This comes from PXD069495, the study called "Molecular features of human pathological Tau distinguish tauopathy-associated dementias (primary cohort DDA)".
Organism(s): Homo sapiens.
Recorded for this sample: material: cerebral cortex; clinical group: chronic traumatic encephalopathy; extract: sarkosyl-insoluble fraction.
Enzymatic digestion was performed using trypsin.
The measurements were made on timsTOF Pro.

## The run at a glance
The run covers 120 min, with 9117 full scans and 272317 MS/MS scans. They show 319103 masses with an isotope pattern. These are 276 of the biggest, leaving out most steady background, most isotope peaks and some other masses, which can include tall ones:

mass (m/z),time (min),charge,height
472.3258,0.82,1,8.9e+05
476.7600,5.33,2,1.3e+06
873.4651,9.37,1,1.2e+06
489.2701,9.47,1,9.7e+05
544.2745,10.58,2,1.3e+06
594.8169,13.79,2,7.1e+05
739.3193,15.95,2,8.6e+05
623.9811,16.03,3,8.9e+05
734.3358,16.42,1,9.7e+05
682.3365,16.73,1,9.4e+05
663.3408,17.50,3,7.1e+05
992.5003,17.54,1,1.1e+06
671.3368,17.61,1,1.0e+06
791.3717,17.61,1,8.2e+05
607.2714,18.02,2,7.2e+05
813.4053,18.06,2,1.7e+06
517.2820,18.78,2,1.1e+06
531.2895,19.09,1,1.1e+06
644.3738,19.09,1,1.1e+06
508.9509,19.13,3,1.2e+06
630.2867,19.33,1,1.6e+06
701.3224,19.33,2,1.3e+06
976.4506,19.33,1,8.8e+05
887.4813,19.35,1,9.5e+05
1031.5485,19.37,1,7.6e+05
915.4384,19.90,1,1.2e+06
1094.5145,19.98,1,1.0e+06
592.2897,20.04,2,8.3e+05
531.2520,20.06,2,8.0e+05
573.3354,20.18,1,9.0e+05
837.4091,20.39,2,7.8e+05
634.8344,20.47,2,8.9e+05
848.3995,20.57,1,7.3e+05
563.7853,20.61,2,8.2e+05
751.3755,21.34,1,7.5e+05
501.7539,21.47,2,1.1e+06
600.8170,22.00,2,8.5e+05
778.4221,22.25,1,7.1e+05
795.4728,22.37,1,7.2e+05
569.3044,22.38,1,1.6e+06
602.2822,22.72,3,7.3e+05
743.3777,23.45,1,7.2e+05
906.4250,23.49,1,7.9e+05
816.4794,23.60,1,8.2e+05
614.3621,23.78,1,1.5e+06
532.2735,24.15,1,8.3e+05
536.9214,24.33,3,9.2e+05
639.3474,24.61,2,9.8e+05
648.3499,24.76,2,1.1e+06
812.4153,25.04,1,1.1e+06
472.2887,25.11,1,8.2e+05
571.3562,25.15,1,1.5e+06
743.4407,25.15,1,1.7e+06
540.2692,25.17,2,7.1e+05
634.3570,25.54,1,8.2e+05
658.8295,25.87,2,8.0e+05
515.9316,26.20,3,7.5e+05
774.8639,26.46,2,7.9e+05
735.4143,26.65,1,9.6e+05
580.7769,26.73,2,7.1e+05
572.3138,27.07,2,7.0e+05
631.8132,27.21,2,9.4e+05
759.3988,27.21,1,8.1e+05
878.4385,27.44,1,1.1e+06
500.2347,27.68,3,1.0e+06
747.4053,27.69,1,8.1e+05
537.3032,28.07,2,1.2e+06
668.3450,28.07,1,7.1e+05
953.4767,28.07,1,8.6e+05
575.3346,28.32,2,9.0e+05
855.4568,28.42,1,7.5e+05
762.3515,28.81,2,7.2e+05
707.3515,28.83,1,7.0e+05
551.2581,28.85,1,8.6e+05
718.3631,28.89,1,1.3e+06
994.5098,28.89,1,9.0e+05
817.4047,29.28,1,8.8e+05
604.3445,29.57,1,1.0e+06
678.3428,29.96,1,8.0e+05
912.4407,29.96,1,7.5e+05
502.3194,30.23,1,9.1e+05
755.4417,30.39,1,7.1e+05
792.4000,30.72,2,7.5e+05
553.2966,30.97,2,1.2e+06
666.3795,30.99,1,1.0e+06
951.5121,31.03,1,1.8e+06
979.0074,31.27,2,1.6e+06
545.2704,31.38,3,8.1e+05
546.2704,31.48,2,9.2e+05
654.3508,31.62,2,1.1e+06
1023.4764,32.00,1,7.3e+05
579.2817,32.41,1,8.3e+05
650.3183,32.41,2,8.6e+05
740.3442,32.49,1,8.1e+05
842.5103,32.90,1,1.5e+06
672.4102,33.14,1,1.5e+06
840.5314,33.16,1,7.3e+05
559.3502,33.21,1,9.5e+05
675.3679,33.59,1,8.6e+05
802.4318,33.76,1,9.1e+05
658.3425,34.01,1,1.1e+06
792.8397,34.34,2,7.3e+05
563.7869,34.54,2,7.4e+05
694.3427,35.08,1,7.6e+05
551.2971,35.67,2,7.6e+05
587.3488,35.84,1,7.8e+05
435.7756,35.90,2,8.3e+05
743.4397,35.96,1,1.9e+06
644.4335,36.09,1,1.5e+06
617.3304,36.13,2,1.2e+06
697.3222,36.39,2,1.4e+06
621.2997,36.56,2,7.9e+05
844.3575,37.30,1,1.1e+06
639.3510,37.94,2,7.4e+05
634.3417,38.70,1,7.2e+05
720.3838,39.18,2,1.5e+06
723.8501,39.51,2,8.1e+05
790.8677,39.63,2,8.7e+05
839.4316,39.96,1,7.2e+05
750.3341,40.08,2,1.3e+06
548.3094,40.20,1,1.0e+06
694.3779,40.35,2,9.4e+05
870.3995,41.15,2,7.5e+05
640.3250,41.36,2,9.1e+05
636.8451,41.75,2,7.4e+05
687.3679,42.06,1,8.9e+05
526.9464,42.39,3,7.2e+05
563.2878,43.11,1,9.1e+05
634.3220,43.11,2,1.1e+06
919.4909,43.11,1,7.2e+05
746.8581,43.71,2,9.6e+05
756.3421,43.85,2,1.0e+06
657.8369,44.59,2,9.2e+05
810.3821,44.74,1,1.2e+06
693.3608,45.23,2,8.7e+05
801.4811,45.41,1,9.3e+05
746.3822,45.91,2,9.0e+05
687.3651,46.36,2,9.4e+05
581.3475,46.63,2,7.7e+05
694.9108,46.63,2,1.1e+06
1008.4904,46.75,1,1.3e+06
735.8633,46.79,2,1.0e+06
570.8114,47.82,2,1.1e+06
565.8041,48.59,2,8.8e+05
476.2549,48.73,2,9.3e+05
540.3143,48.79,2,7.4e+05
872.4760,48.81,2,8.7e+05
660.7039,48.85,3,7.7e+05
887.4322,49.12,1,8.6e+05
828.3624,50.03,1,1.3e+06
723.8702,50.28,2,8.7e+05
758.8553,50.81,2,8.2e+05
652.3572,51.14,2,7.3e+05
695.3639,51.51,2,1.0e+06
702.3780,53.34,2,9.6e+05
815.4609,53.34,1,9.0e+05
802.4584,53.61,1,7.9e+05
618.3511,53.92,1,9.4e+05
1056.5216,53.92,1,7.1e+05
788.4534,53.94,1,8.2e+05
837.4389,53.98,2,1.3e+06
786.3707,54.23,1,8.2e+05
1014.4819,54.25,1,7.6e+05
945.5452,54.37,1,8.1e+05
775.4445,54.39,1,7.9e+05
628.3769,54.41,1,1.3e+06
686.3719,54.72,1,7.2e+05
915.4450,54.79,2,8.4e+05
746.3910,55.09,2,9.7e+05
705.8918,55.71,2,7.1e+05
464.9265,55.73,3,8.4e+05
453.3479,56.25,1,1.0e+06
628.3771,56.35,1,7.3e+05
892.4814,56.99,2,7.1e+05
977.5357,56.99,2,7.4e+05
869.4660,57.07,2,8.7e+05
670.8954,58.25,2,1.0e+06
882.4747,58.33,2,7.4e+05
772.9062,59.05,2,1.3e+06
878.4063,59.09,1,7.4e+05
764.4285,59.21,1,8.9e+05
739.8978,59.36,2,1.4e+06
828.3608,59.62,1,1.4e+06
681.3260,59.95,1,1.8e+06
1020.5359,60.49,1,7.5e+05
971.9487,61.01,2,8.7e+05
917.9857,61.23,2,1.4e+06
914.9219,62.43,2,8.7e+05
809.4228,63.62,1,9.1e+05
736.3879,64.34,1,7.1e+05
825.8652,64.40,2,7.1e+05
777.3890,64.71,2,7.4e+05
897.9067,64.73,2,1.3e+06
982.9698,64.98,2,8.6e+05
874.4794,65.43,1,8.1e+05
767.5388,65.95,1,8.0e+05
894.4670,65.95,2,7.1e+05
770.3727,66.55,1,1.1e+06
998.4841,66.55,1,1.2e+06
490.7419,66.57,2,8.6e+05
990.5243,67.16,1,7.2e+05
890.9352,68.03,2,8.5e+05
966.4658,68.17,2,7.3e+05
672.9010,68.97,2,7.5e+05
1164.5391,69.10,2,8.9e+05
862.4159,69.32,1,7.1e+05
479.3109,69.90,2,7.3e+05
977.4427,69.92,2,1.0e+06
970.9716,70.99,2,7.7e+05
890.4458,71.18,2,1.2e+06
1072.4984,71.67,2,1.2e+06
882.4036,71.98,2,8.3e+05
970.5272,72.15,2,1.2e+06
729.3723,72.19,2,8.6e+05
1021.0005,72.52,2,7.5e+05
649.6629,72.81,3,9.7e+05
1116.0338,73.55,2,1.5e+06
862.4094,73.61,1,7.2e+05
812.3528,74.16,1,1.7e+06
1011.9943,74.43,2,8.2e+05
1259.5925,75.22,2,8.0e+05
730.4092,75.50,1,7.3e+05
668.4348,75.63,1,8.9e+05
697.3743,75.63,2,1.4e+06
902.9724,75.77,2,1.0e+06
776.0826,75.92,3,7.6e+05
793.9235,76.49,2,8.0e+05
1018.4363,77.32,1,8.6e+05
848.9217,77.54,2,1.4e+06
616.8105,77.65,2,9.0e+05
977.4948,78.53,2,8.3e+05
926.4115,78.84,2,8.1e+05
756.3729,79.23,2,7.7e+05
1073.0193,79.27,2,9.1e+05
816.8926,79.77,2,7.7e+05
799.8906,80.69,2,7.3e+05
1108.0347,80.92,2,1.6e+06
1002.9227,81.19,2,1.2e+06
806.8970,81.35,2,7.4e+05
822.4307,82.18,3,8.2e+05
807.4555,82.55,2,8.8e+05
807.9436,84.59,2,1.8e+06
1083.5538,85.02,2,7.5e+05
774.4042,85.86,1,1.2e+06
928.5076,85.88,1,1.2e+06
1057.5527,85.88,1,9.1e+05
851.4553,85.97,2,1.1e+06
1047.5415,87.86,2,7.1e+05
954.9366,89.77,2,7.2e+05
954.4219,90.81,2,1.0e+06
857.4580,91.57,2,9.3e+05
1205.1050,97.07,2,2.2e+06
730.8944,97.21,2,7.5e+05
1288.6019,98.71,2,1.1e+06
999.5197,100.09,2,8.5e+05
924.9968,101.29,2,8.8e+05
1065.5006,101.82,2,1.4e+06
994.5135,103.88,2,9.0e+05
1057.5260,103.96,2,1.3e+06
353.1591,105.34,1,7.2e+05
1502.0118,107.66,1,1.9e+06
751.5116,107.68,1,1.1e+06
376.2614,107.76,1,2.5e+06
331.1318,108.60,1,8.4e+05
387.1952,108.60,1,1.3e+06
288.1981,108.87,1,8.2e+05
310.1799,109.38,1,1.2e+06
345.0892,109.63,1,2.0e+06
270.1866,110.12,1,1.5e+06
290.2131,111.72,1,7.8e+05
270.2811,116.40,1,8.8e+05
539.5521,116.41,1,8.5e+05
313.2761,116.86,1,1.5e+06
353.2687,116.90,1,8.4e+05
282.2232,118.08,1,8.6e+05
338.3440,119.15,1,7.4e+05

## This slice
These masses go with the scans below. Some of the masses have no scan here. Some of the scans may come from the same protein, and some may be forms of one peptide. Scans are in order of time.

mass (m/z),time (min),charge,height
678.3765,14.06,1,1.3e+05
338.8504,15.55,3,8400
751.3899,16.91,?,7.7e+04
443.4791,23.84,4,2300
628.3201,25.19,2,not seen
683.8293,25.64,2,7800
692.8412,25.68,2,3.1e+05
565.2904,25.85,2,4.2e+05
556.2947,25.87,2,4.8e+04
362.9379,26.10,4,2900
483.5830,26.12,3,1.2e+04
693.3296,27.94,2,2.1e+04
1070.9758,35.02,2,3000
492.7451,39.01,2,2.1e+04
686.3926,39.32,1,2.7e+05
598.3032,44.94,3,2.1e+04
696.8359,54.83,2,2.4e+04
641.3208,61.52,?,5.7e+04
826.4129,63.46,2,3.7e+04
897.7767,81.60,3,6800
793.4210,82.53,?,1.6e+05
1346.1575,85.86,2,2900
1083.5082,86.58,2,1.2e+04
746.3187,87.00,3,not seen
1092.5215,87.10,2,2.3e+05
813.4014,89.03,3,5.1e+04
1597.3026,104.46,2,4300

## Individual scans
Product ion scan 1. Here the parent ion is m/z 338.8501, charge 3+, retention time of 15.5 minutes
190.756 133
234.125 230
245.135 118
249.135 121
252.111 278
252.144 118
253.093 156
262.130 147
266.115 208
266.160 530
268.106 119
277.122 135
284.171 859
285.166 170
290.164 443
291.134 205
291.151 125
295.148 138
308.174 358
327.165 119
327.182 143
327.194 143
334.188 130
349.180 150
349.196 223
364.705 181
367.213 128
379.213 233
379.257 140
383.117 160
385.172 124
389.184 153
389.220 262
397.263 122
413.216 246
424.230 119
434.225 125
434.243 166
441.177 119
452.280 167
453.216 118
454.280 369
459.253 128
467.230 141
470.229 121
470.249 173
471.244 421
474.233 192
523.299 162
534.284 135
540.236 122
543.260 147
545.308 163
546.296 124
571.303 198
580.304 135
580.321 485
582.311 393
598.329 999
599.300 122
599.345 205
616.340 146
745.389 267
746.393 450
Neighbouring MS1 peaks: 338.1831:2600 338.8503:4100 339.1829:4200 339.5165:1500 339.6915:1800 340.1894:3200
Peptide call: PTAFGSGIHK, probability 99%
Protein: Hyaluronan and proteoglycan link protein 1 (HAPLN1, P10915)
Assigned peaks: 598.329 [y6+]; 284.171 [y2+]; 266.160 [y2-H2O+]; 580.321 [y6-H2O+]; 454.280 [y4+]; 308.174 [int(GIH)]; 745.389 [y7+]; 474.233 [b5+]; 523.299 [y5-H2O+]; 543.260 [b6-H2O+]; 459.253 [y9++]; 291.151 [y6-NH3++]; 397.263 [y3+]; 249.135 [y7+++]

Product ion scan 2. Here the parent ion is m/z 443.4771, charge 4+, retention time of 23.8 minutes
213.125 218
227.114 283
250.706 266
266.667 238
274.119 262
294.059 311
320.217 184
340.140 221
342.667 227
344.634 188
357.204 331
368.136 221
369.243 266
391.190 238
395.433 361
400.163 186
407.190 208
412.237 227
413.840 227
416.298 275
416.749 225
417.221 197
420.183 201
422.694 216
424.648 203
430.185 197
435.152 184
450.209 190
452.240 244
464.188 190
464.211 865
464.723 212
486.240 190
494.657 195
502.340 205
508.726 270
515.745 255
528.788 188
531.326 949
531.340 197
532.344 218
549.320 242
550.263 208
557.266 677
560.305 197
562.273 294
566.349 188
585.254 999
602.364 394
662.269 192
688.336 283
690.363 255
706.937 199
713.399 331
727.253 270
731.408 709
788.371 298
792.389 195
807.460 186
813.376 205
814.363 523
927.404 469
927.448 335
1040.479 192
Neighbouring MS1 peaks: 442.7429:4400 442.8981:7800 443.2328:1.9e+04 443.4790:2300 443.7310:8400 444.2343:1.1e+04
Peptide call: [-18.0106]-EHQAHVENLEADIKR, probability 70%
Protein: Golgin subfamily A member 4 (GOLGA4, Q13439), if the peptide is right
Assigned peaks: 585.254 [b5+]; 531.326 [y4+]; 464.211 [b8++]; 731.408 [y6+]; 927.404 [b8+]; 602.364 [y5+]; 357.204 [y6-H2O++]; 713.399 [y6-H2O+]; 416.298 [y3+]; 342.667 [b6++]; 407.190 [b7++]; 813.376 [b7+]; 430.185 [b4-H2O+]; 1040.479 [b9+]

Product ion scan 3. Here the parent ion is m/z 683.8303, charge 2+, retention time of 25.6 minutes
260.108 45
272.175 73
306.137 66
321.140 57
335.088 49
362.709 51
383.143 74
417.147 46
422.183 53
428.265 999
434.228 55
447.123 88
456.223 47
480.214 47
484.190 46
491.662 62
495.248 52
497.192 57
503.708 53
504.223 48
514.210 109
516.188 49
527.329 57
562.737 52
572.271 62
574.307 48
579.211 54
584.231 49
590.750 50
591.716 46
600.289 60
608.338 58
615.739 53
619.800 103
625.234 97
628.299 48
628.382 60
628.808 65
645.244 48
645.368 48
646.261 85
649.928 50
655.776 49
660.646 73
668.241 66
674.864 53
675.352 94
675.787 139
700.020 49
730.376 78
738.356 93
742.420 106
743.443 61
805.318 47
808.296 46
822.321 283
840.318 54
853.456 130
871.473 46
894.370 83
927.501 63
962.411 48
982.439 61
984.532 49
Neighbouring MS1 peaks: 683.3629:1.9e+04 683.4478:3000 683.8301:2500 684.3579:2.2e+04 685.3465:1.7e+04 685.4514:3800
Peptide call: [-18.0106]-EPC[+71.0371]GGQNTVPGVR, probability 70%
Protein: Hyaluronan and proteoglycan link protein 1 (HAPLN1, P10915), if the peptide is right
Assigned peaks: 428.265 [y4+]; 822.321 [b8-H2O+]; 853.456 [y8-NH3+]; 514.210 [int(PC[+71.0371]GGQ)]; 742.420 [y7+]; 619.800 [y12-NH3++]; 625.234 [b6+]; 383.143 [b3+]; 927.501 [y9+]; 628.382 [y6+]; 527.329 [y5+]; 840.318 [b8+]; 362.709 [y7-H2O++]; 984.532 [y10+]

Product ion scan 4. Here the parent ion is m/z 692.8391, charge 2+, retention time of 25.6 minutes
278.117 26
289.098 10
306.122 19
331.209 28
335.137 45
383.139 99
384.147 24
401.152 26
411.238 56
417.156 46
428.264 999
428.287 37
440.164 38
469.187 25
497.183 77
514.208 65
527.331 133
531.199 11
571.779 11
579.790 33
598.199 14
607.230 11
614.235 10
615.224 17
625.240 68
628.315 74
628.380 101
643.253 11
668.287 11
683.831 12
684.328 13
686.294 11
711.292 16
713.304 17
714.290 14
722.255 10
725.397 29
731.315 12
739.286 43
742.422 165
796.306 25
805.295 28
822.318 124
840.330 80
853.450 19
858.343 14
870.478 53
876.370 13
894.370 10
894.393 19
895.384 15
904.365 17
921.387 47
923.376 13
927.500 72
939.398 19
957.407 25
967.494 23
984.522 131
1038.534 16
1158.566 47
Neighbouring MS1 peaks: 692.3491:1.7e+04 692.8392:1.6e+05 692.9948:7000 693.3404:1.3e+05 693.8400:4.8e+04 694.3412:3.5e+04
Peptide call: EPC[+71.0371]GGQNTVPGVR, probability 99%
Protein: Hyaluronan and proteoglycan link protein 1 (HAPLN1, P10915)
Assigned peaks: 428.264 [y4+]; 742.422 [y7+]; 527.331 [y5+]; 984.522 [y10+]; 628.380 [y6+]; 383.139 [b3-H2O+]; 840.330 [b8-H2O+]; 497.183 [b5-H2O+]; 628.315 [y12++]; 927.500 [y9+]; 625.240 [b6-H2O+]; 514.208 [int(PC[+71.0371]GGQ)]; 411.238 [y4-NH3+]; 870.478 [y8+]; 1158.566 [y11+]; 417.156 [int(C[+71.0371]GGQ)]; 739.286 [b7-H2O+]; 440.164 [b4-H2O+]; 579.790 [y11++]; 725.397 [y7-NH3+]; 331.209 [y3+]; 401.152 [b3+]; 957.407 [b9+]; 967.494 [y10-NH3+]; 853.450 [y8-NH3+]; 939.398 [b9-H2O+]; 858.343 [b8+]; 684.328 [p-NH3++]; 683.831 [p-H2O++]; 643.253 [b6+]; 289.098 [int(C[+71.0371]GG)]

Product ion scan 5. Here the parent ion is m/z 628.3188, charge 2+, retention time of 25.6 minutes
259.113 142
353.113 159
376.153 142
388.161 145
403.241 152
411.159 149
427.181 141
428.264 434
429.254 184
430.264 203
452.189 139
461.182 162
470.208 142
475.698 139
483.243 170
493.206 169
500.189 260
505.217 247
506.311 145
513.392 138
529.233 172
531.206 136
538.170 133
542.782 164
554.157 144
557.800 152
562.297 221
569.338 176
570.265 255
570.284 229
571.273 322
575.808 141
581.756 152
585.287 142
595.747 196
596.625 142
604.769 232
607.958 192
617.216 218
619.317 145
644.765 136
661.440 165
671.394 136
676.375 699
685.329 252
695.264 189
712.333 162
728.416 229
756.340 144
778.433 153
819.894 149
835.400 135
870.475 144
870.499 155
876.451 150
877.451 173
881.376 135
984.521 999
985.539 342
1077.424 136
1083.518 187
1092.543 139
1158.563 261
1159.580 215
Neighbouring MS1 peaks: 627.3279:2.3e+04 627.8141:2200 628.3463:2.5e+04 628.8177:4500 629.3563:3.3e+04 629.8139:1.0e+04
Relative to scan 4, the neutral mass is about 129.04 Da lighter. The peaks in common include scan 4's y4+, y8+, y10+ and y11+.
Peptide call: PC[+71.0371]GGQNTVPGVR, probability 75%
Protein: Hyaluronan and proteoglycan link protein 1 (HAPLN1, P10915), if the peptide is right
Assigned peaks: 984.521 [y10+]; 428.264 [y4+]; 571.273 [y11-NH3++]; 1158.563 [y11+]; 619.317 [p-H2O++]; 870.475 [y8+]

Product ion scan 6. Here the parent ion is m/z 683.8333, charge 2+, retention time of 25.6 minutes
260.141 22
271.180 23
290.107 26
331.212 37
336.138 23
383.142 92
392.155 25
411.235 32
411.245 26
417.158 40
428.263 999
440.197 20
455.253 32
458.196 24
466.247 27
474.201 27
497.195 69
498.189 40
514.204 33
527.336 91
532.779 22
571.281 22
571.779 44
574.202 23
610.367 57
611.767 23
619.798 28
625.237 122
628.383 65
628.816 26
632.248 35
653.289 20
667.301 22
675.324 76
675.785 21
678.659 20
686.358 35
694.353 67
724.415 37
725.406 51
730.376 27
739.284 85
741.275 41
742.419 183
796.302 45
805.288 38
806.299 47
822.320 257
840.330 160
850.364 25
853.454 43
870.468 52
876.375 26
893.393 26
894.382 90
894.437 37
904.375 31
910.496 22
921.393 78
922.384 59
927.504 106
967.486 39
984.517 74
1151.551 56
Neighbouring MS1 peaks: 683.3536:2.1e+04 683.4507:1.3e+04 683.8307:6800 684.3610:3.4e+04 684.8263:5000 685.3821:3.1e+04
Relative to scan 4, this peptide measures about 18.01 Da lighter. Shared peaks include that scan's y3+, y4+, y5+, y6+, y7+, y8+, y9+ and y10+. Shifted by that mass: scan 4's b3+ to 383.142, b6+ to 625.237, b8+ to 840.330.
Peptide call: [-18.0106]-EPC[+71.0371]GGQNTVPGVR, probability 75%
Protein: Hyaluronan and proteoglycan link protein 1 (HAPLN1, P10915), if the peptide is right
Assigned peaks: 428.263 [y4+]; 822.320 [b8-H2O+]; 742.419 [y7+]; 840.330 [b8+]; 625.237 [b6+]; 927.504 [y9+]; 383.142 [b3+]; 527.336 [y5+]; 739.284 [b7+]; 921.393 [b9-H2O+]; 675.324 [p-NH3++]; 984.517 [y10+]; 628.383 [y6+]; 922.384 [b9-NH3+]; 610.367 [y6-H2O+]; 870.468 [y8+]; 725.406 [y7-NH3+]; 853.454 [y8-NH3+]; 417.158 [int(C[+71.0371]GGQ)]; 967.486 [y10-NH3+]; 724.415 [y7-H2O+]; 331.212 [y3+]; 411.235 [y4-NH3+]; 455.253 [y9-H2O++]; 619.798 [y12-NH3++]; 571.281 [y11-NH3++]

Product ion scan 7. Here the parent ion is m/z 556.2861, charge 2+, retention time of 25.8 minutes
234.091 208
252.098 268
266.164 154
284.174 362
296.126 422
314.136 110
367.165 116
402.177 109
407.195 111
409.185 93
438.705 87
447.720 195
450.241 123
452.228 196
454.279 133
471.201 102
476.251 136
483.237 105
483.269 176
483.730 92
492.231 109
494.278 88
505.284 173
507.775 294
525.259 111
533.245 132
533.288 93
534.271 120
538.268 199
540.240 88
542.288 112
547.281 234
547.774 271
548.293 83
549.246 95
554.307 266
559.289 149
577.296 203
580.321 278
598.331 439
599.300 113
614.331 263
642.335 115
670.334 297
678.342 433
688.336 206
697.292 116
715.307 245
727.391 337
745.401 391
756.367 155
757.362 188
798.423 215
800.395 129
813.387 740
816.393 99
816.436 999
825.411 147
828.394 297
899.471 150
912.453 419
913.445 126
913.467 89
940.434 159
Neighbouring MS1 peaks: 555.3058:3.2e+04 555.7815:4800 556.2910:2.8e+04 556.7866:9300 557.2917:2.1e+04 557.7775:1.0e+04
Against scan 1, the neutral mass is about 97.03 Da heavier. Shared peaks include scan 1's y2+, y4+, y6+ and y7+.
Peptide call: DPT[-18.0106]AFGSGIHK, probability 60%; else D[-18.0106]PTAFGSGIHK, probability 15%
Too few site-determining ions to place the modification firmly.
Protein: Hyaluronan and proteoglycan link protein 1 (HAPLN1, P10915), if the peptide is right
Assigned peaks (top candidate): 816.436 [y8+]; 598.331 [y6+]; 296.126 [b3+]; 745.401 [y7+]; 284.174 [y2+]; 727.391 [y7-H2O+]; 828.394 [b9+]; 580.321 [y6-H2O+]; 547.774 [p-NH3++]; 715.307 [b8+]; 547.281 [p-H2O++]; 798.423 [y8-H2O+]; 266.164 [y2-H2O+]; 899.471 [y9+]; 454.279 [y4+]; 800.395 [a9+]; 450.241 [y9++]; 367.165 [b4+]; 697.292 [b8-H2O+]

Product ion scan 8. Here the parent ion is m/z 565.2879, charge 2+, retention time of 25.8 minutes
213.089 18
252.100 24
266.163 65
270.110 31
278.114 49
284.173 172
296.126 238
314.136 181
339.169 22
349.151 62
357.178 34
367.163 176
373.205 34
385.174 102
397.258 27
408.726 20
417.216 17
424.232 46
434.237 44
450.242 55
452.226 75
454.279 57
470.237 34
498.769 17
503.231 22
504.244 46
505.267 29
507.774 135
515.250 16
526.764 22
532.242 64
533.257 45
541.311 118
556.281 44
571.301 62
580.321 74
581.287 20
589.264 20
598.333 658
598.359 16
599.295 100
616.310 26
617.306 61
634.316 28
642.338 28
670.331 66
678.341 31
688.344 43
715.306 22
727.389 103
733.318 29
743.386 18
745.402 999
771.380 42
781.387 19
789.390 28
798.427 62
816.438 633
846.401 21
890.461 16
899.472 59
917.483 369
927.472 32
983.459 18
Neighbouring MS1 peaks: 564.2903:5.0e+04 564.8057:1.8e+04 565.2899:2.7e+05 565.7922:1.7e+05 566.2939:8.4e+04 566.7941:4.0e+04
Against scan 1, the neutral mass is about 115.03 Da heavier. Shared peaks include that scan's y2+, y3+, y4+, y6+ and y7+. Shifted by that mass: scan 1's b5+ to 589.264 (b6+ here).
Peptide call: DPTAFGSGIHK, probability 99%
Protein: Hyaluronan and proteoglycan link protein 1 (HAPLN1, P10915)
Assigned peaks: 745.402 [y7+]; 598.333 [y6+]; 816.438 [y8+]; 917.483 [y9+]; 296.126 [b3-H2O+]; 314.136 [b3+]; 367.163 [b4-H2O+]; 284.173 [y2+]; 507.774 [y10++]; 541.311 [y5+]; 727.389 [y7-H2O+]; 385.174 [b4+]; 580.321 [y6-H2O+]; 266.163 [y2-H2O+]; 532.242 [b5+]; 798.427 [y8-H2O+]; 349.151 [int(FGSG)]; 899.472 [y9-H2O+]; 454.279 [y4+]; 450.242 [y9-H2O++]; 504.244 [a5+]; 556.281 [p-H2O++]; 373.205 [y7++]; 357.178 [a4+]; 733.318 [b8+]; 397.258 [y3+]; 715.306 [b8-H2O+]; 846.401 [b9+]; 408.726 [y8++]; 589.264 [b6+]; 213.089 [b2+]; 983.459 [b10+]; 498.769 [y10-H2O++]; 417.216 [int(PTAF)]

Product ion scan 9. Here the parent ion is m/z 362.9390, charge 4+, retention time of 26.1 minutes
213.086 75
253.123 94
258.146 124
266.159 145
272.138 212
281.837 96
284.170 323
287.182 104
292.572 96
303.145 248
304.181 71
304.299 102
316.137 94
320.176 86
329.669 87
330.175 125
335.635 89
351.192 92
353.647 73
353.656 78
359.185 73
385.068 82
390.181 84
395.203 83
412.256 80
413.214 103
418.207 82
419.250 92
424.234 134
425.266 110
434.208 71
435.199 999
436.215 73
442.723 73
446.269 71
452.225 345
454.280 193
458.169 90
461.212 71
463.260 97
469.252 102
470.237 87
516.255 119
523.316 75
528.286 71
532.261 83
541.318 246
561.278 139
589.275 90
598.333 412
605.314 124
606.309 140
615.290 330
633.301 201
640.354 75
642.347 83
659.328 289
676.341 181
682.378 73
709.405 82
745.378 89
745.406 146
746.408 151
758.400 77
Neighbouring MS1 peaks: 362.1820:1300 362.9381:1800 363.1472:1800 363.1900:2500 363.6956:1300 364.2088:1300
Against scan 8, the neutral mass is about 319.17 Da heavier. Recurring here: that scan's y2+, y4+, y5+, y6+ and y7+. Moved by the same mass: scan 8's b2+ to 532.261 (b4+ here), b3+ to 633.301 (b5+ here).
Peptide call: YRDPTAFGSGIHK, probability 99%
Protein: Hyaluronan and proteoglycan link protein 1 (HAPLN1, P10915)
Assigned peaks: 435.199 [b3+]; 598.333 [y6+]; 615.290 [b5-H2O+]; 284.170 [y2+]; 303.145 [b2-NH3+]; 541.318 [y5+]; 633.301 [b5+]; 454.280 [y4+]; 745.406 [y7+]; 258.146 [int(SGI)]; 470.237 [int(RDPT)]; 320.176 [b2+]; 395.203 [int(SGIH)]; 532.261 [b4+]

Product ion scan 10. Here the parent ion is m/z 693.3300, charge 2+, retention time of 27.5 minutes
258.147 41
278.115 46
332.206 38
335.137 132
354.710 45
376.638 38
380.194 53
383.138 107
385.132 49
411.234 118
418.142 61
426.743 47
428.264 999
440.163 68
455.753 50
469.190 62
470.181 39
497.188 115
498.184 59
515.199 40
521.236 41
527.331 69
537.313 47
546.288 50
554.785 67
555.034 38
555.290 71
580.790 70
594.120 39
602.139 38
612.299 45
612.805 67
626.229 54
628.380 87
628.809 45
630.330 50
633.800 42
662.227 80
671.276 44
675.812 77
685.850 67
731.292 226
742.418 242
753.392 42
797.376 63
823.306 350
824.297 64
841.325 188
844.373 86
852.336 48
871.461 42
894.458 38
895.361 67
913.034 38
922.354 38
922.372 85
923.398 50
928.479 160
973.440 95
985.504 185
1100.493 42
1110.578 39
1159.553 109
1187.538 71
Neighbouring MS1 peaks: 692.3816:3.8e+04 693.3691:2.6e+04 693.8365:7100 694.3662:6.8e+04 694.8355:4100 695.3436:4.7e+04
Relative to scan 4, the neutral mass is about 0.98 Da heavier. Shared peaks include that scan's y4+, y5+, y6+ and y7+. Moved by the same mass, divided by the ion's charge: that scan's y8+ to 871.461, y9+ to 928.479, y10+ to 985.504, y11+ to 1159.553, y12++ to 628.809.
Peptide call: EPC[+71.0371]GGQ[+0.9840]NTVPGVR, probability 98%
Protein: Hyaluronan and proteoglycan link protein 1 (HAPLN1, P10915)
Assigned peaks: 428.264 [y4+]; 742.418 [y7+]; 841.325 [b8-H2O+]; 985.504 [y10+]; 928.479 [y9+]; 411.234 [y4-NH3+]; 497.188 [b5-H2O+]; 1159.553 [y11+]; 383.138 [b3-H2O+]; 628.380 [y6+]; 527.331 [y5+]; 440.163 [b4-H2O+]; 418.142 [int(C[+71.0371]GGQ[+0.9840])]; 626.229 [b6-H2O+]; 628.809 [y12++]; 871.461 [y8+]; 515.199 [b5+]

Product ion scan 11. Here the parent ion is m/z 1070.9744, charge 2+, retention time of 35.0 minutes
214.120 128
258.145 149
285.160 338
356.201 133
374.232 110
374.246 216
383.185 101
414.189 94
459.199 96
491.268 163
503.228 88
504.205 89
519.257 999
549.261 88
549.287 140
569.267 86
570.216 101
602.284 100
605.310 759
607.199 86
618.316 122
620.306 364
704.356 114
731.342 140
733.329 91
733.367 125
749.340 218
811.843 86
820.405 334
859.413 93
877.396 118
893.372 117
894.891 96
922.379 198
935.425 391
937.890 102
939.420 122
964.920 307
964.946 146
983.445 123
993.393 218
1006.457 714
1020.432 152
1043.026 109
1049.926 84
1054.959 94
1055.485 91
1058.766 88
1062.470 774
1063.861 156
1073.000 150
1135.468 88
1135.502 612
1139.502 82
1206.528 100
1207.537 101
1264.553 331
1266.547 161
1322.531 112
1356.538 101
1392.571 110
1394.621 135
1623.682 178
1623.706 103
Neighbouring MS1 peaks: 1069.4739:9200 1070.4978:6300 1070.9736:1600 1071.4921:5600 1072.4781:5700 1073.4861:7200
Peptide call: NVAAYTEQEEADSQGC[+71.0371]VQK, probability 99%
Protein: Golgin subfamily A member 4 (GOLGA4, Q13439)
Assigned peaks: 519.257 [b5+]; 1062.470 [p-NH3++]; 605.310 [y5+]; 1006.457 [b9+]; 1135.502 [b10+]; 935.425 [y8+]; 620.306 [b6+]; 285.160 [b3+]; 820.405 [y7+]; 1264.553 [y11+]; 749.340 [b7+]; 374.246 [y3+]; 258.145 [y2-NH3+]; 731.342 [b7-H2O+]; 214.120 [b2+]; 733.367 [y6+]; 877.396 [b8+]; 893.372 [y15++]; 1207.537 [b11+ isotope]; 602.284 [b6-H2O+]; 1206.528 [b11+]; 811.843 [y14++]

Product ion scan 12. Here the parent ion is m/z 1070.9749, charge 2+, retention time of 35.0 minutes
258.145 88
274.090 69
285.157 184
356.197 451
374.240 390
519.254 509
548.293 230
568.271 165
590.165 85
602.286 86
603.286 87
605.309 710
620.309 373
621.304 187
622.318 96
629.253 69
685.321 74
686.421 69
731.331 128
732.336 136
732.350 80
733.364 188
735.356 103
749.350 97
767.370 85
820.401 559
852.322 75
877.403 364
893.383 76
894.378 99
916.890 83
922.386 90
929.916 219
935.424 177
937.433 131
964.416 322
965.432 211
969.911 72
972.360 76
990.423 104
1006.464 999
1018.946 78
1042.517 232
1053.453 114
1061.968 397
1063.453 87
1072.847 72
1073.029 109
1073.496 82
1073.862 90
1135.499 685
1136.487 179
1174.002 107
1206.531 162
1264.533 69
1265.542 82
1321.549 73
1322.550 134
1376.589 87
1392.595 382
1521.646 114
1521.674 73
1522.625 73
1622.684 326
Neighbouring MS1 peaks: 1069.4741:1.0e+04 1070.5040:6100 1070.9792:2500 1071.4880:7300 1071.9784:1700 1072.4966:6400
The same precursor as scan 11 and at about the same time. The peaks in common include that scan's b11+, y3+, y5+, y6+, y7+, y8+, y11+ and y15++.
Peptide call: NVAAYTEQEEADSQGC[+71.0371]VQK, probability 99%
Protein: Golgin subfamily A member 4 (GOLGA4, Q13439)
Assigned peaks: 1006.464 [b9+]; 605.309 [y5+]; 1135.499 [b10+]; 820.401 [y7+]; 519.254 [b5+]; 356.197 [b4+]; 1061.968 [p-H2O++]; 374.240 [y3+]; 1392.595 [y12+]; 620.309 [b6+]; 877.403 [b8+]; 1622.684 [y14+]; 964.416 [y17++]; 548.293 [y4+]; 733.364 [y6+]; 285.157 [b3+]; 935.424 [y8+]; 1206.531 [b11+]; 731.331 [b7-H2O+]; 1521.646 [y13+]; 749.350 [b7+]; 258.145 [y2-NH3+]; 603.286 [b6-NH3+]; 602.286 [b6-H2O+]; 1265.542 [y11+ isotope]; 893.383 [y15++]; 1321.549 [b12+]; 1264.533 [y11+]

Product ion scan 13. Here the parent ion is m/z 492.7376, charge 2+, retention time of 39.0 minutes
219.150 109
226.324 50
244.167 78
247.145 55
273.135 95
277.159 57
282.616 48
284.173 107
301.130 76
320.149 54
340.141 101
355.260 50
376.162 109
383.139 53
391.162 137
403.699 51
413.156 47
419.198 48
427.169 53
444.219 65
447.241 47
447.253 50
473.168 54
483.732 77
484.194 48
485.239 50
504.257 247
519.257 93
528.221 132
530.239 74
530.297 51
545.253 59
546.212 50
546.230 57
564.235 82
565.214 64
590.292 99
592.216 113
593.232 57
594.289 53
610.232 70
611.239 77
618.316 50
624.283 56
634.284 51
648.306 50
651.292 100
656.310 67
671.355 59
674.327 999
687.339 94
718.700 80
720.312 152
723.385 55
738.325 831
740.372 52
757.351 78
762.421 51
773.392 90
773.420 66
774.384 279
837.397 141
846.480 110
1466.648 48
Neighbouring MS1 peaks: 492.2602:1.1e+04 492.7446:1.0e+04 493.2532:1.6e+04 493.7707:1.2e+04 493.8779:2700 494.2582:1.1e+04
Peptide call: FVSM[+15.9949]GYHK, probability 99%
Protein: Hyaluronan and proteoglycan link protein 1 (HAPLN1, P10915)
Assigned peaks: 674.327 [y6-CH4SO+]; 738.325 [y6+]; 504.257 [y4+]; 720.312 [y6-H2O+]; 837.397 [y7+]; 219.150 [a2+]; 284.173 [y2+]; 651.292 [y5+]; 773.392 [y7-CH4SO+]; 483.732 [p-H2O++]; 247.145 [b2+]; 419.198 [y7++]; 447.241 [y3+]

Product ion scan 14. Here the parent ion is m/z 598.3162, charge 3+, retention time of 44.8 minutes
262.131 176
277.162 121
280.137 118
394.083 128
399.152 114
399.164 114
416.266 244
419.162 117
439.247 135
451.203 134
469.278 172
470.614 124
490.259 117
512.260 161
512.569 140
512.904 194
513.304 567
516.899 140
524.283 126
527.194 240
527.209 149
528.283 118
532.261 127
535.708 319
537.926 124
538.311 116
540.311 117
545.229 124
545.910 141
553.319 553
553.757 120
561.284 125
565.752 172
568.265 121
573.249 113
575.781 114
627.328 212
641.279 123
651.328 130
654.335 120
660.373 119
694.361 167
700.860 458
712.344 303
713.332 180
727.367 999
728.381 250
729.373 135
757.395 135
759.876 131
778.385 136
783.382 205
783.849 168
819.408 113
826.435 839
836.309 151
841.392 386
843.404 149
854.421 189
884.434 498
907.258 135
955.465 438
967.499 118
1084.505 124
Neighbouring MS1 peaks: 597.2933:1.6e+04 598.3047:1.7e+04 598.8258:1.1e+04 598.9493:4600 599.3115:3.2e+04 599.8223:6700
Peptide call: AAHIFNEALVC[+71.0371]HQIR, probability 99%
Protein: Unconventional myosin-Ib (MYO1B, O43795)
Assigned peaks: 727.367 [y5+]; 826.435 [y6+]; 553.319 [y4+]; 700.860 [y11++]; 416.266 [y3+]; 627.328 [y10++]; 783.382 [b7+]; 854.421 [b8+]; 262.131 [b3-H2O+]; 512.260 [int(HIFN)]; 757.395 [y12++]; 277.162 [y4++]; 654.335 [b6+]; 280.137 [b3+]; 967.499 [b9+]

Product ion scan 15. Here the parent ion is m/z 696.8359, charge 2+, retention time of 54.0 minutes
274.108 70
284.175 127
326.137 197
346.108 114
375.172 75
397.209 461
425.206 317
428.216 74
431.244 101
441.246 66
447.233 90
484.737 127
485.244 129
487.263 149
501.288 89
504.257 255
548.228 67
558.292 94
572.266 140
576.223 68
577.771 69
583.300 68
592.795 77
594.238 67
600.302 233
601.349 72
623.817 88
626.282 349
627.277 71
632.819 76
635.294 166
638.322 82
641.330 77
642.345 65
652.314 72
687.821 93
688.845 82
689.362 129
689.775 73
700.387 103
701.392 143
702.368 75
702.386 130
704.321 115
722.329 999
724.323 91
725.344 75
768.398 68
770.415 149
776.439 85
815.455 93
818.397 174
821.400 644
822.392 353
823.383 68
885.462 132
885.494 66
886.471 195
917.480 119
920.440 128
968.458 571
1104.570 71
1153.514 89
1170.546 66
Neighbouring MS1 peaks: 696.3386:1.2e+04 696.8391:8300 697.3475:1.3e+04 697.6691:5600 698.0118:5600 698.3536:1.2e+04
Against scan 13, the neutral mass is about 408.20 Da heavier. The peaks in common include scan 13's y2+, y3+ and y4+.
Peptide call: [-18.0106]-EVDVFVSMGYHK, probability 90%
Protein: Hyaluronan and proteoglycan link protein 1 (HAPLN1, P10915)
Assigned peaks: 722.329 [y6+]; 821.400 [y7+]; 968.458 [y8+]; 397.209 [a4+]; 425.206 [b4+]; 504.257 [y4+]; 326.137 [b3+]; 635.294 [y5+]; 572.266 [b5+]; 284.175 [y2+]; 484.737 [y8++]; 704.321 [y6-H2O+]; 687.821 [p-H2O++]; 447.233 [y3+]; 641.330 [y11++]; 375.172 [int(VSMG)]

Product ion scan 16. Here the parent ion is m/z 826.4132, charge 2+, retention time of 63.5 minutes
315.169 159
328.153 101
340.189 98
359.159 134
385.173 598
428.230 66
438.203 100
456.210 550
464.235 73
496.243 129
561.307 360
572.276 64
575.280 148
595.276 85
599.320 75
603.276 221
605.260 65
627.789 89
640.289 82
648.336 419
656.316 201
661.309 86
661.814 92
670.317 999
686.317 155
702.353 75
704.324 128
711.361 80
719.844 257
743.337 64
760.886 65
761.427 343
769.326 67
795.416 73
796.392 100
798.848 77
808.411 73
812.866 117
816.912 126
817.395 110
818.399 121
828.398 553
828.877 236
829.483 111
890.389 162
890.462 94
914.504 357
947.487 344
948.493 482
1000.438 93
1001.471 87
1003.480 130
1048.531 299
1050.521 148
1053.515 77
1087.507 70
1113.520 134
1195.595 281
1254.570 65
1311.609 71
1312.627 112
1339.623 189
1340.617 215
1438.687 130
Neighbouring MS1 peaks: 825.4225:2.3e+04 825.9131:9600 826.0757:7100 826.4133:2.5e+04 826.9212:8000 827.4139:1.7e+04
Peptide call: TEQLQAVLC[+71.0371]STMEK, probability 65%
Protein: WD repeat-containing protein 18 (WDR18, Q9BV38), if the peptide is right
Assigned peaks: 359.159 [b3+]; 817.395 [p-H2O++]; 595.276 [y5+]; 711.361 [y12++]; 702.353 [y12-H2O++]; 769.326 [y6+]

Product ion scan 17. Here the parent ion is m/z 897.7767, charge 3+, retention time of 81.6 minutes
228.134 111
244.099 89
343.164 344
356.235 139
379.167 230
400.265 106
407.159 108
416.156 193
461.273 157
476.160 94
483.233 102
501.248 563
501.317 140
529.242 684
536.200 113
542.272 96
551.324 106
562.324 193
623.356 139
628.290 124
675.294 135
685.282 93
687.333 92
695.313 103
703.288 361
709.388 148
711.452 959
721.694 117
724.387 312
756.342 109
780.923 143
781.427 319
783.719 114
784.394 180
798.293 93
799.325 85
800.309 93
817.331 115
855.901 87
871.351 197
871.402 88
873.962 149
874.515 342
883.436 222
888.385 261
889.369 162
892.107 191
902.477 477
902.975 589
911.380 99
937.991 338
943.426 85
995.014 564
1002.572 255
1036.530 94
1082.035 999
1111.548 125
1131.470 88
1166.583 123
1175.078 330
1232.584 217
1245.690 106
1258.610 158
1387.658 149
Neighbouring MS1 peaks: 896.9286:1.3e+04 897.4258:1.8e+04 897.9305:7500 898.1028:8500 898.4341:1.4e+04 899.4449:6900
Peptide call: GGLDWC[+71.0371]NAGWLSDGSVQYPITKPR, probability 99%
Protein: Hyaluronan and proteoglycan link protein 1 (HAPLN1, P10915)
Assigned peaks: 1082.035 [y19++]; 711.452 [y6+]; 529.242 [b5+]; 902.975 [y16++ isotope]; 995.014 [y18++]; 501.248 [a5+]; 902.477 [y16++]; 703.288 [b6+]; 343.164 [b4+]; 874.515 [y7+]; 937.991 [y17++]; 1175.078 [y20++]; 724.387 [y13++]; 1002.572 [y8+]; 1232.584 [y21++]; 871.351 [b8-NH3+]; 892.107 [p-NH3+++]; 873.962 [y15++]; 780.923 [y14++]; 501.317 [y4+]; 356.235 [y6++]; 623.356 [y11++]; 675.294 [a6+]; 817.331 [b7+]; 228.134 [b3+]; 400.265 [y3+]; 551.324 [y9++]; 1245.690 [y11+]; 476.160 [int(DWC[+71.0371])]; 685.282 [b6-H2O+]; 800.309 [b7-NH3+]; 1131.470 [b10+]; 799.325 [b7-H2O+]
Likely also present: DAGYEFDIC[+71.0371]FTSVQK [z=2] - 407.159 [b4+]; 461.273 [y4+]; 536.200 [b5+]; 562.324 [y5+]; 709.388 [y6+]; 798.293 [b7+]; 883.436 [y7+]; 911.380 [b8+]; 1111.548 [y9+]; 1258.610 [y10+]; 1387.658 [y11+]

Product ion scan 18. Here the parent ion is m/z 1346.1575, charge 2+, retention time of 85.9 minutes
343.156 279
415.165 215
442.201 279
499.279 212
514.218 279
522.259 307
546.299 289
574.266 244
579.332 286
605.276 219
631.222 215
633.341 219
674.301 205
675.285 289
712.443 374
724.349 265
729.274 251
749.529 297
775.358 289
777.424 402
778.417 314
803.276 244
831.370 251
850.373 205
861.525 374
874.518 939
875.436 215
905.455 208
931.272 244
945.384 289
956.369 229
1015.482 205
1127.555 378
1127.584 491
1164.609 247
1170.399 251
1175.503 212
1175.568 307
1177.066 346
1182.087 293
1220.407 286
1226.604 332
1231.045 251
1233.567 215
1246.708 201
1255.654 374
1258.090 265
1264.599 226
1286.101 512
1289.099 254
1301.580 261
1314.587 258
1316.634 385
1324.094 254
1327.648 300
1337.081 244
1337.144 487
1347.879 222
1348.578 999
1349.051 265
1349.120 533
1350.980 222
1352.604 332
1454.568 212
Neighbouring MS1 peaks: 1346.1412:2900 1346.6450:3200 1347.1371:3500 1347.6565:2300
Peptide call: GGLDWC[+71.0371]NAGWLSDGSVQYPITKPR, probability 60%
Protein: Hyaluronan and proteoglycan link protein 1 (HAPLN1, P10915), if the peptide is right
Assigned peaks: 874.518 [y7+]; 1337.144 [p-H2O++]; 945.384 [b9+]; 343.156 [b4+]

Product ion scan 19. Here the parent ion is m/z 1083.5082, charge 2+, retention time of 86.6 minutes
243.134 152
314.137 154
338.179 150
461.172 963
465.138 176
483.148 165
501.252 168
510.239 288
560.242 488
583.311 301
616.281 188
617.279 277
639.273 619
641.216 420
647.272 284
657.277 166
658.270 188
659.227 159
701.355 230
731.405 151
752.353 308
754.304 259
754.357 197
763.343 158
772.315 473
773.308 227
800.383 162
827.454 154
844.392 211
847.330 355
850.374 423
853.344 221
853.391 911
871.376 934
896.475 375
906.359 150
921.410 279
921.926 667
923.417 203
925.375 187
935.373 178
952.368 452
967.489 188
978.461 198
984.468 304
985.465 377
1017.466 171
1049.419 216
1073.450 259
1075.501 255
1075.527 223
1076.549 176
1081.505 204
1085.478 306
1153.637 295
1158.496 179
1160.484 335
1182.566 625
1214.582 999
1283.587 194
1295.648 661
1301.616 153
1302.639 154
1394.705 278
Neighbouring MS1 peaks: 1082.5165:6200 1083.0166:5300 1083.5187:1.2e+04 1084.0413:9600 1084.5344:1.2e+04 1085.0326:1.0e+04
Peptide call: GGS[-18.0106]DSDASLVITDLTLEDYGR, probability 10%; else GGSDS[-18.0106]DASLVITDLTLEDYGR, probability 10%; else GGSD[-18.0106]SDASLVITDLTLEDYGR, probability 10%; else GGSDSD[-18.0106]ASLVITDLTLEDYGR, probability 10%
Too few site-determining ions to place the modification firmly.
Protein: Hyaluronan and proteoglycan link protein 1 (HAPLN1, P10915), if the peptide is right
Assigned peaks (top candidate): 871.376 [b10+]; 853.391 [y7+]; 1295.648 [y11+]; 1182.566 [y10+]; 639.273 [y5+]; 772.315 [b9+]; 641.216 [b8-H2O+]; 985.465 [b11+ isotope]; 752.353 [y6+]; 984.468 [b11+]; 510.239 [y4+]; 1394.705 [y12+]; 754.304 [b9-H2O+]; 1081.505 [y9+]; 483.148 [b6-H2O+]; 659.227 [b8+]

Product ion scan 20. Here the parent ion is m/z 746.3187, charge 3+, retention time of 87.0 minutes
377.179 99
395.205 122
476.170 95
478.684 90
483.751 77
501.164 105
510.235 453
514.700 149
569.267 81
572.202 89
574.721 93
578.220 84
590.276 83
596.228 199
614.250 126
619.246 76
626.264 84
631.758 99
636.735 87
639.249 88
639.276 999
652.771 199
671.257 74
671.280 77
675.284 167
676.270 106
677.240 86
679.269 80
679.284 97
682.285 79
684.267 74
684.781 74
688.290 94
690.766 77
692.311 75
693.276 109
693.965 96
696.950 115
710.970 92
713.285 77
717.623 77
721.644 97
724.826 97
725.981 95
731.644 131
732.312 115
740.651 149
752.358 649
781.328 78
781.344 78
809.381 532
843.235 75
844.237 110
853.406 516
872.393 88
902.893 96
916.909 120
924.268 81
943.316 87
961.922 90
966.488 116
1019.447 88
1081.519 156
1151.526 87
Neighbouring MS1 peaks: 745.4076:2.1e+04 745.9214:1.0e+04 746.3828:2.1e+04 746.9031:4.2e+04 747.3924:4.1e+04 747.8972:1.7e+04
Peptide call: unidentified

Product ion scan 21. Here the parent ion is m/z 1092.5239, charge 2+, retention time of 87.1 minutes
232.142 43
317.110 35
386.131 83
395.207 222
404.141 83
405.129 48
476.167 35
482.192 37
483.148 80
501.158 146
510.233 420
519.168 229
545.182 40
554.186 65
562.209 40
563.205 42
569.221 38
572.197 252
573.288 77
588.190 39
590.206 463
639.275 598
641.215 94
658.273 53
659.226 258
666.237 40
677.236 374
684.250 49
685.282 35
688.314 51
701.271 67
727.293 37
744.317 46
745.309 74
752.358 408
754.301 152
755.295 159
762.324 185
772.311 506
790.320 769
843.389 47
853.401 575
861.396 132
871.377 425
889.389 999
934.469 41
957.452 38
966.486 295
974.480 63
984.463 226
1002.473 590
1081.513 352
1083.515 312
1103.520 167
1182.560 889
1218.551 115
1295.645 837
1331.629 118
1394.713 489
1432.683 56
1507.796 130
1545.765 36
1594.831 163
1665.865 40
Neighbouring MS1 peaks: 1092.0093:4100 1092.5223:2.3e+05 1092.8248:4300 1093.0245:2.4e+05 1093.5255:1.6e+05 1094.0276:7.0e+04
Peptide call: GGSDSDASLVITDLTLEDYGR, probability 99%
Protein: Hyaluronan and proteoglycan link protein 1 (HAPLN1, P10915)
Assigned peaks: 889.389 [b10+]; 1182.560 [y10+]; 1295.645 [y11+]; 790.320 [b9+]; 639.275 [y5+]; 1002.473 [b11+]; 853.401 [y7+]; 772.311 [b9-H2O+]; 1394.713 [y12+]; 590.206 [b7+]; 871.377 [b10-H2O+]; 510.233 [y4+]; 752.358 [y6+]; 677.236 [b8+]; 1081.513 [y9+]; 1083.515 [p-H2O++]; 966.486 [y8+]; 659.226 [b8-H2O+]; 572.197 [b7-H2O+]; 519.168 [b6+]; 984.463 [b11-H2O+]; 395.207 [y3+]; 762.324 [a9+]; 1103.520 [b12+]; 1594.831 [y14+]; 501.158 [b6-H2O+]; 861.396 [a10+]; 1507.796 [y13+]; 1331.629 [b14+]; 1218.551 [b13+]; 386.131 [b5-H2O+]; 404.141 [b5+]; 974.480 [a11+]; 1432.683 [b15+]; 232.142 [y2+]; 934.469 [y17++]; 1665.865 [y15+]; 562.209 [a7+]; 1545.765 [b16+]; 317.110 [b4+]

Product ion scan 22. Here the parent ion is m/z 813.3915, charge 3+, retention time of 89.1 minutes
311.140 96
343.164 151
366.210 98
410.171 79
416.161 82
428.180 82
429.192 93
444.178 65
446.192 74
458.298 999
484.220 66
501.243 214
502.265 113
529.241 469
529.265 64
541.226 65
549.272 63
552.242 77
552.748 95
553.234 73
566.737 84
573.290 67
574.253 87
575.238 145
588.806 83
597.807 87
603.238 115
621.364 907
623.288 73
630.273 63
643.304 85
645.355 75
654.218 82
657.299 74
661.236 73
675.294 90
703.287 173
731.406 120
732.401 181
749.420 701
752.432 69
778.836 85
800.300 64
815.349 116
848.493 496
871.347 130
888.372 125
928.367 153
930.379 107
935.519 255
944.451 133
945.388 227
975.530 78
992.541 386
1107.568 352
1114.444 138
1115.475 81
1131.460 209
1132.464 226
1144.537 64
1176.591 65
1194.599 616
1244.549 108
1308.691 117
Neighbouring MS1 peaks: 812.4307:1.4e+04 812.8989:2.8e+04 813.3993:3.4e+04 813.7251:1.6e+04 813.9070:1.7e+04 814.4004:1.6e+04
Relative to scan 17, the neutral mass is about 253.16 Da lighter. The peaks in common include scan 17's b4+, b5+, b6+ and b10+. Moved by the same mass, divided by the ion's charge: scan 17's y6+ to 458.298 (y4+ here), y7+ to 621.364 (y5+ here), y8+ to 749.420 (y6+ here), y11+ to 992.541 (y9+ here), y13++ to 597.807 (y11++ here).
Peptide call: GGLDWC[+71.0371]NAGWLSDGSVQYPITK, probability 99%
Protein: Hyaluronan and proteoglycan link protein 1 (HAPLN1, P10915)
Assigned peaks: 458.298 [y4+]; 621.364 [y5+]; 749.420 [y6+]; 1194.599 [y11+]; 848.493 [y7+]; 529.241 [b5+]; 992.541 [y9+]; 1107.568 [y10+]; 935.519 [y8+]; 945.388 [b9+]; 1132.464 [b10+ isotope]; 501.243 [a5+]; 1131.460 [b10+]; 732.401 [y6-NH3+]; 703.287 [b6+]; 928.367 [b9-NH3+]; 343.164 [b4+]; 1114.444 [b10-NH3+]; 871.347 [b8-NH3+]; 888.372 [b8+]; 731.406 [y6-H2O+]; 502.265 [int(QYPI)]; 1244.549 [b11+]; 366.210 [y6-H2O++]; 429.192 [int(NAGW)]; 675.294 [a6+]; 597.807 [y11++]; 588.806 [y11-H2O++]; 1176.591 [y11-H2O+]; 800.300 [b7-NH3+]

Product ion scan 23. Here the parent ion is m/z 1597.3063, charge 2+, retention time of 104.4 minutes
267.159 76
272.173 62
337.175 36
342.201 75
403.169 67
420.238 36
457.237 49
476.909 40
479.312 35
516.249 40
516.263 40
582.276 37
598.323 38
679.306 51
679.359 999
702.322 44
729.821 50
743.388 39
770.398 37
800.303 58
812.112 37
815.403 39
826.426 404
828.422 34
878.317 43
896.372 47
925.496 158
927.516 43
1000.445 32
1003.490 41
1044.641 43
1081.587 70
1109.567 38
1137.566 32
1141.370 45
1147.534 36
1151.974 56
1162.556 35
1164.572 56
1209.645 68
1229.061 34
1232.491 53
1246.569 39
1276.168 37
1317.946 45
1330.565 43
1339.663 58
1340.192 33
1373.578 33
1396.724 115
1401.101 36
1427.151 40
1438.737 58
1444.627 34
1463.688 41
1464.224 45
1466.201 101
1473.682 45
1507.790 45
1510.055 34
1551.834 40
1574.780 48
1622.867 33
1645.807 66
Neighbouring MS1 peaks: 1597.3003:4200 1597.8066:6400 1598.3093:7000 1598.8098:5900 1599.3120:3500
Peptide call: C[+71.0371]EVIEGLEDDTVVVALDLQGVVFPYFPR, probability 90%
Protein: Hyaluronan and proteoglycan link protein 1 (HAPLN1, P10915)
Assigned peaks: 679.359 [y5+]; 826.426 [y6+]; 925.496 [y7+]; 342.201 [int(EVI)]; 1081.587 [y9+]; 1209.645 [y10+]; 403.169 [b3+]; 272.173 [y2+]; 1473.682 [b13+]; 702.322 [b6+]; 516.249 [b4+]; 815.403 [b7+]

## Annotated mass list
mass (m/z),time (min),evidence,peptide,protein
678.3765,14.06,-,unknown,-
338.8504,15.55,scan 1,PTAFGSGIHK,HAPLN1
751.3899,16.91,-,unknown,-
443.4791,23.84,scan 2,[-18.0106]-EHQAHVENLEADIKR (uncertain),"GOLGA4, if the peptide is right"
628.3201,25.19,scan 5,PC[+71.0371]GGQNTVPGVR (uncertain),"HAPLN1, if the peptide is right"
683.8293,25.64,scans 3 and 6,[-18.0106]-EPC[+71.0371]GGQNTVPGVR (uncertain),"HAPLN1, if the peptide is right"
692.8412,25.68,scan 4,EPC[+71.0371]GGQNTVPGVR,HAPLN1
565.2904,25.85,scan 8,DPTAFGSGIHK,HAPLN1
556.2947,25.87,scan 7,DPT[-18.0106]AFGSGIHK (uncertain),"HAPLN1, if the peptide is right"
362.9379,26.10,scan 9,YRDPTAFGSGIHK,HAPLN1
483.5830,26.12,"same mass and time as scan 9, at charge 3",YRDPTAFGSGIHK,HAPLN1
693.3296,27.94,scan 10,EPC[+71.0371]GGQ[+0.9840]NTVPGVR,HAPLN1
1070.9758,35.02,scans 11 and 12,NVAAYTEQEEADSQGC[+71.0371]VQK,GOLGA4
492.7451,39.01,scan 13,FVSM[+15.9949]GYHK,HAPLN1
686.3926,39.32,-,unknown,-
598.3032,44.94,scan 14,AAHIFNEALVC[+71.0371]HQIR,MYO1B
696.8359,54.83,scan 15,[-18.0106]-EVDVFVSMGYHK,HAPLN1
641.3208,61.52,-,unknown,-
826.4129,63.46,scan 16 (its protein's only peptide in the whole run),TEQLQAVLC[+71.0371]STMEK (uncertain),"WDR18, if the peptide is right (rests on one peptide)"
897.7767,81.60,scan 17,GGLDWC[+71.0371]NAGWLSDGSVQYPITKPR,HAPLN1
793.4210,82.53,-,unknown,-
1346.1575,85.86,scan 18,GGLDWC[+71.0371]NAGWLSDGSVQYPITKPR (uncertain),"HAPLN1, if the peptide is right"
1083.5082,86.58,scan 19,GGS[-18.0106]DSDASLVITDLTLEDYGR (only a guess),"HAPLN1, if the peptide is right"
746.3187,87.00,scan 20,unknown,-
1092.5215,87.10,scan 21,GGSDSDASLVITDLTLEDYGR,HAPLN1
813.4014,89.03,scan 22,GGLDWC[+71.0371]NAGWLSDGSVQYPITK,HAPLN1
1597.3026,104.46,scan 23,C[+71.0371]EVIEGLEDDTVVVALDLQGVVFPYFPR,HAPLN1

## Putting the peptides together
- Scans 1, 4, 8, 9, 10, 13, 15, 17, 21, 22 and 23: 10 peptides of Hyaluronan and proteoglycan link protein 1 (HAPLN1, P10915). These scans cover residues 64-76, 91-102, 116-136, 139-166 and 200-236 of its 354 residues. Scans 3, 5, 6, 7, 18 and 19 may belong here too.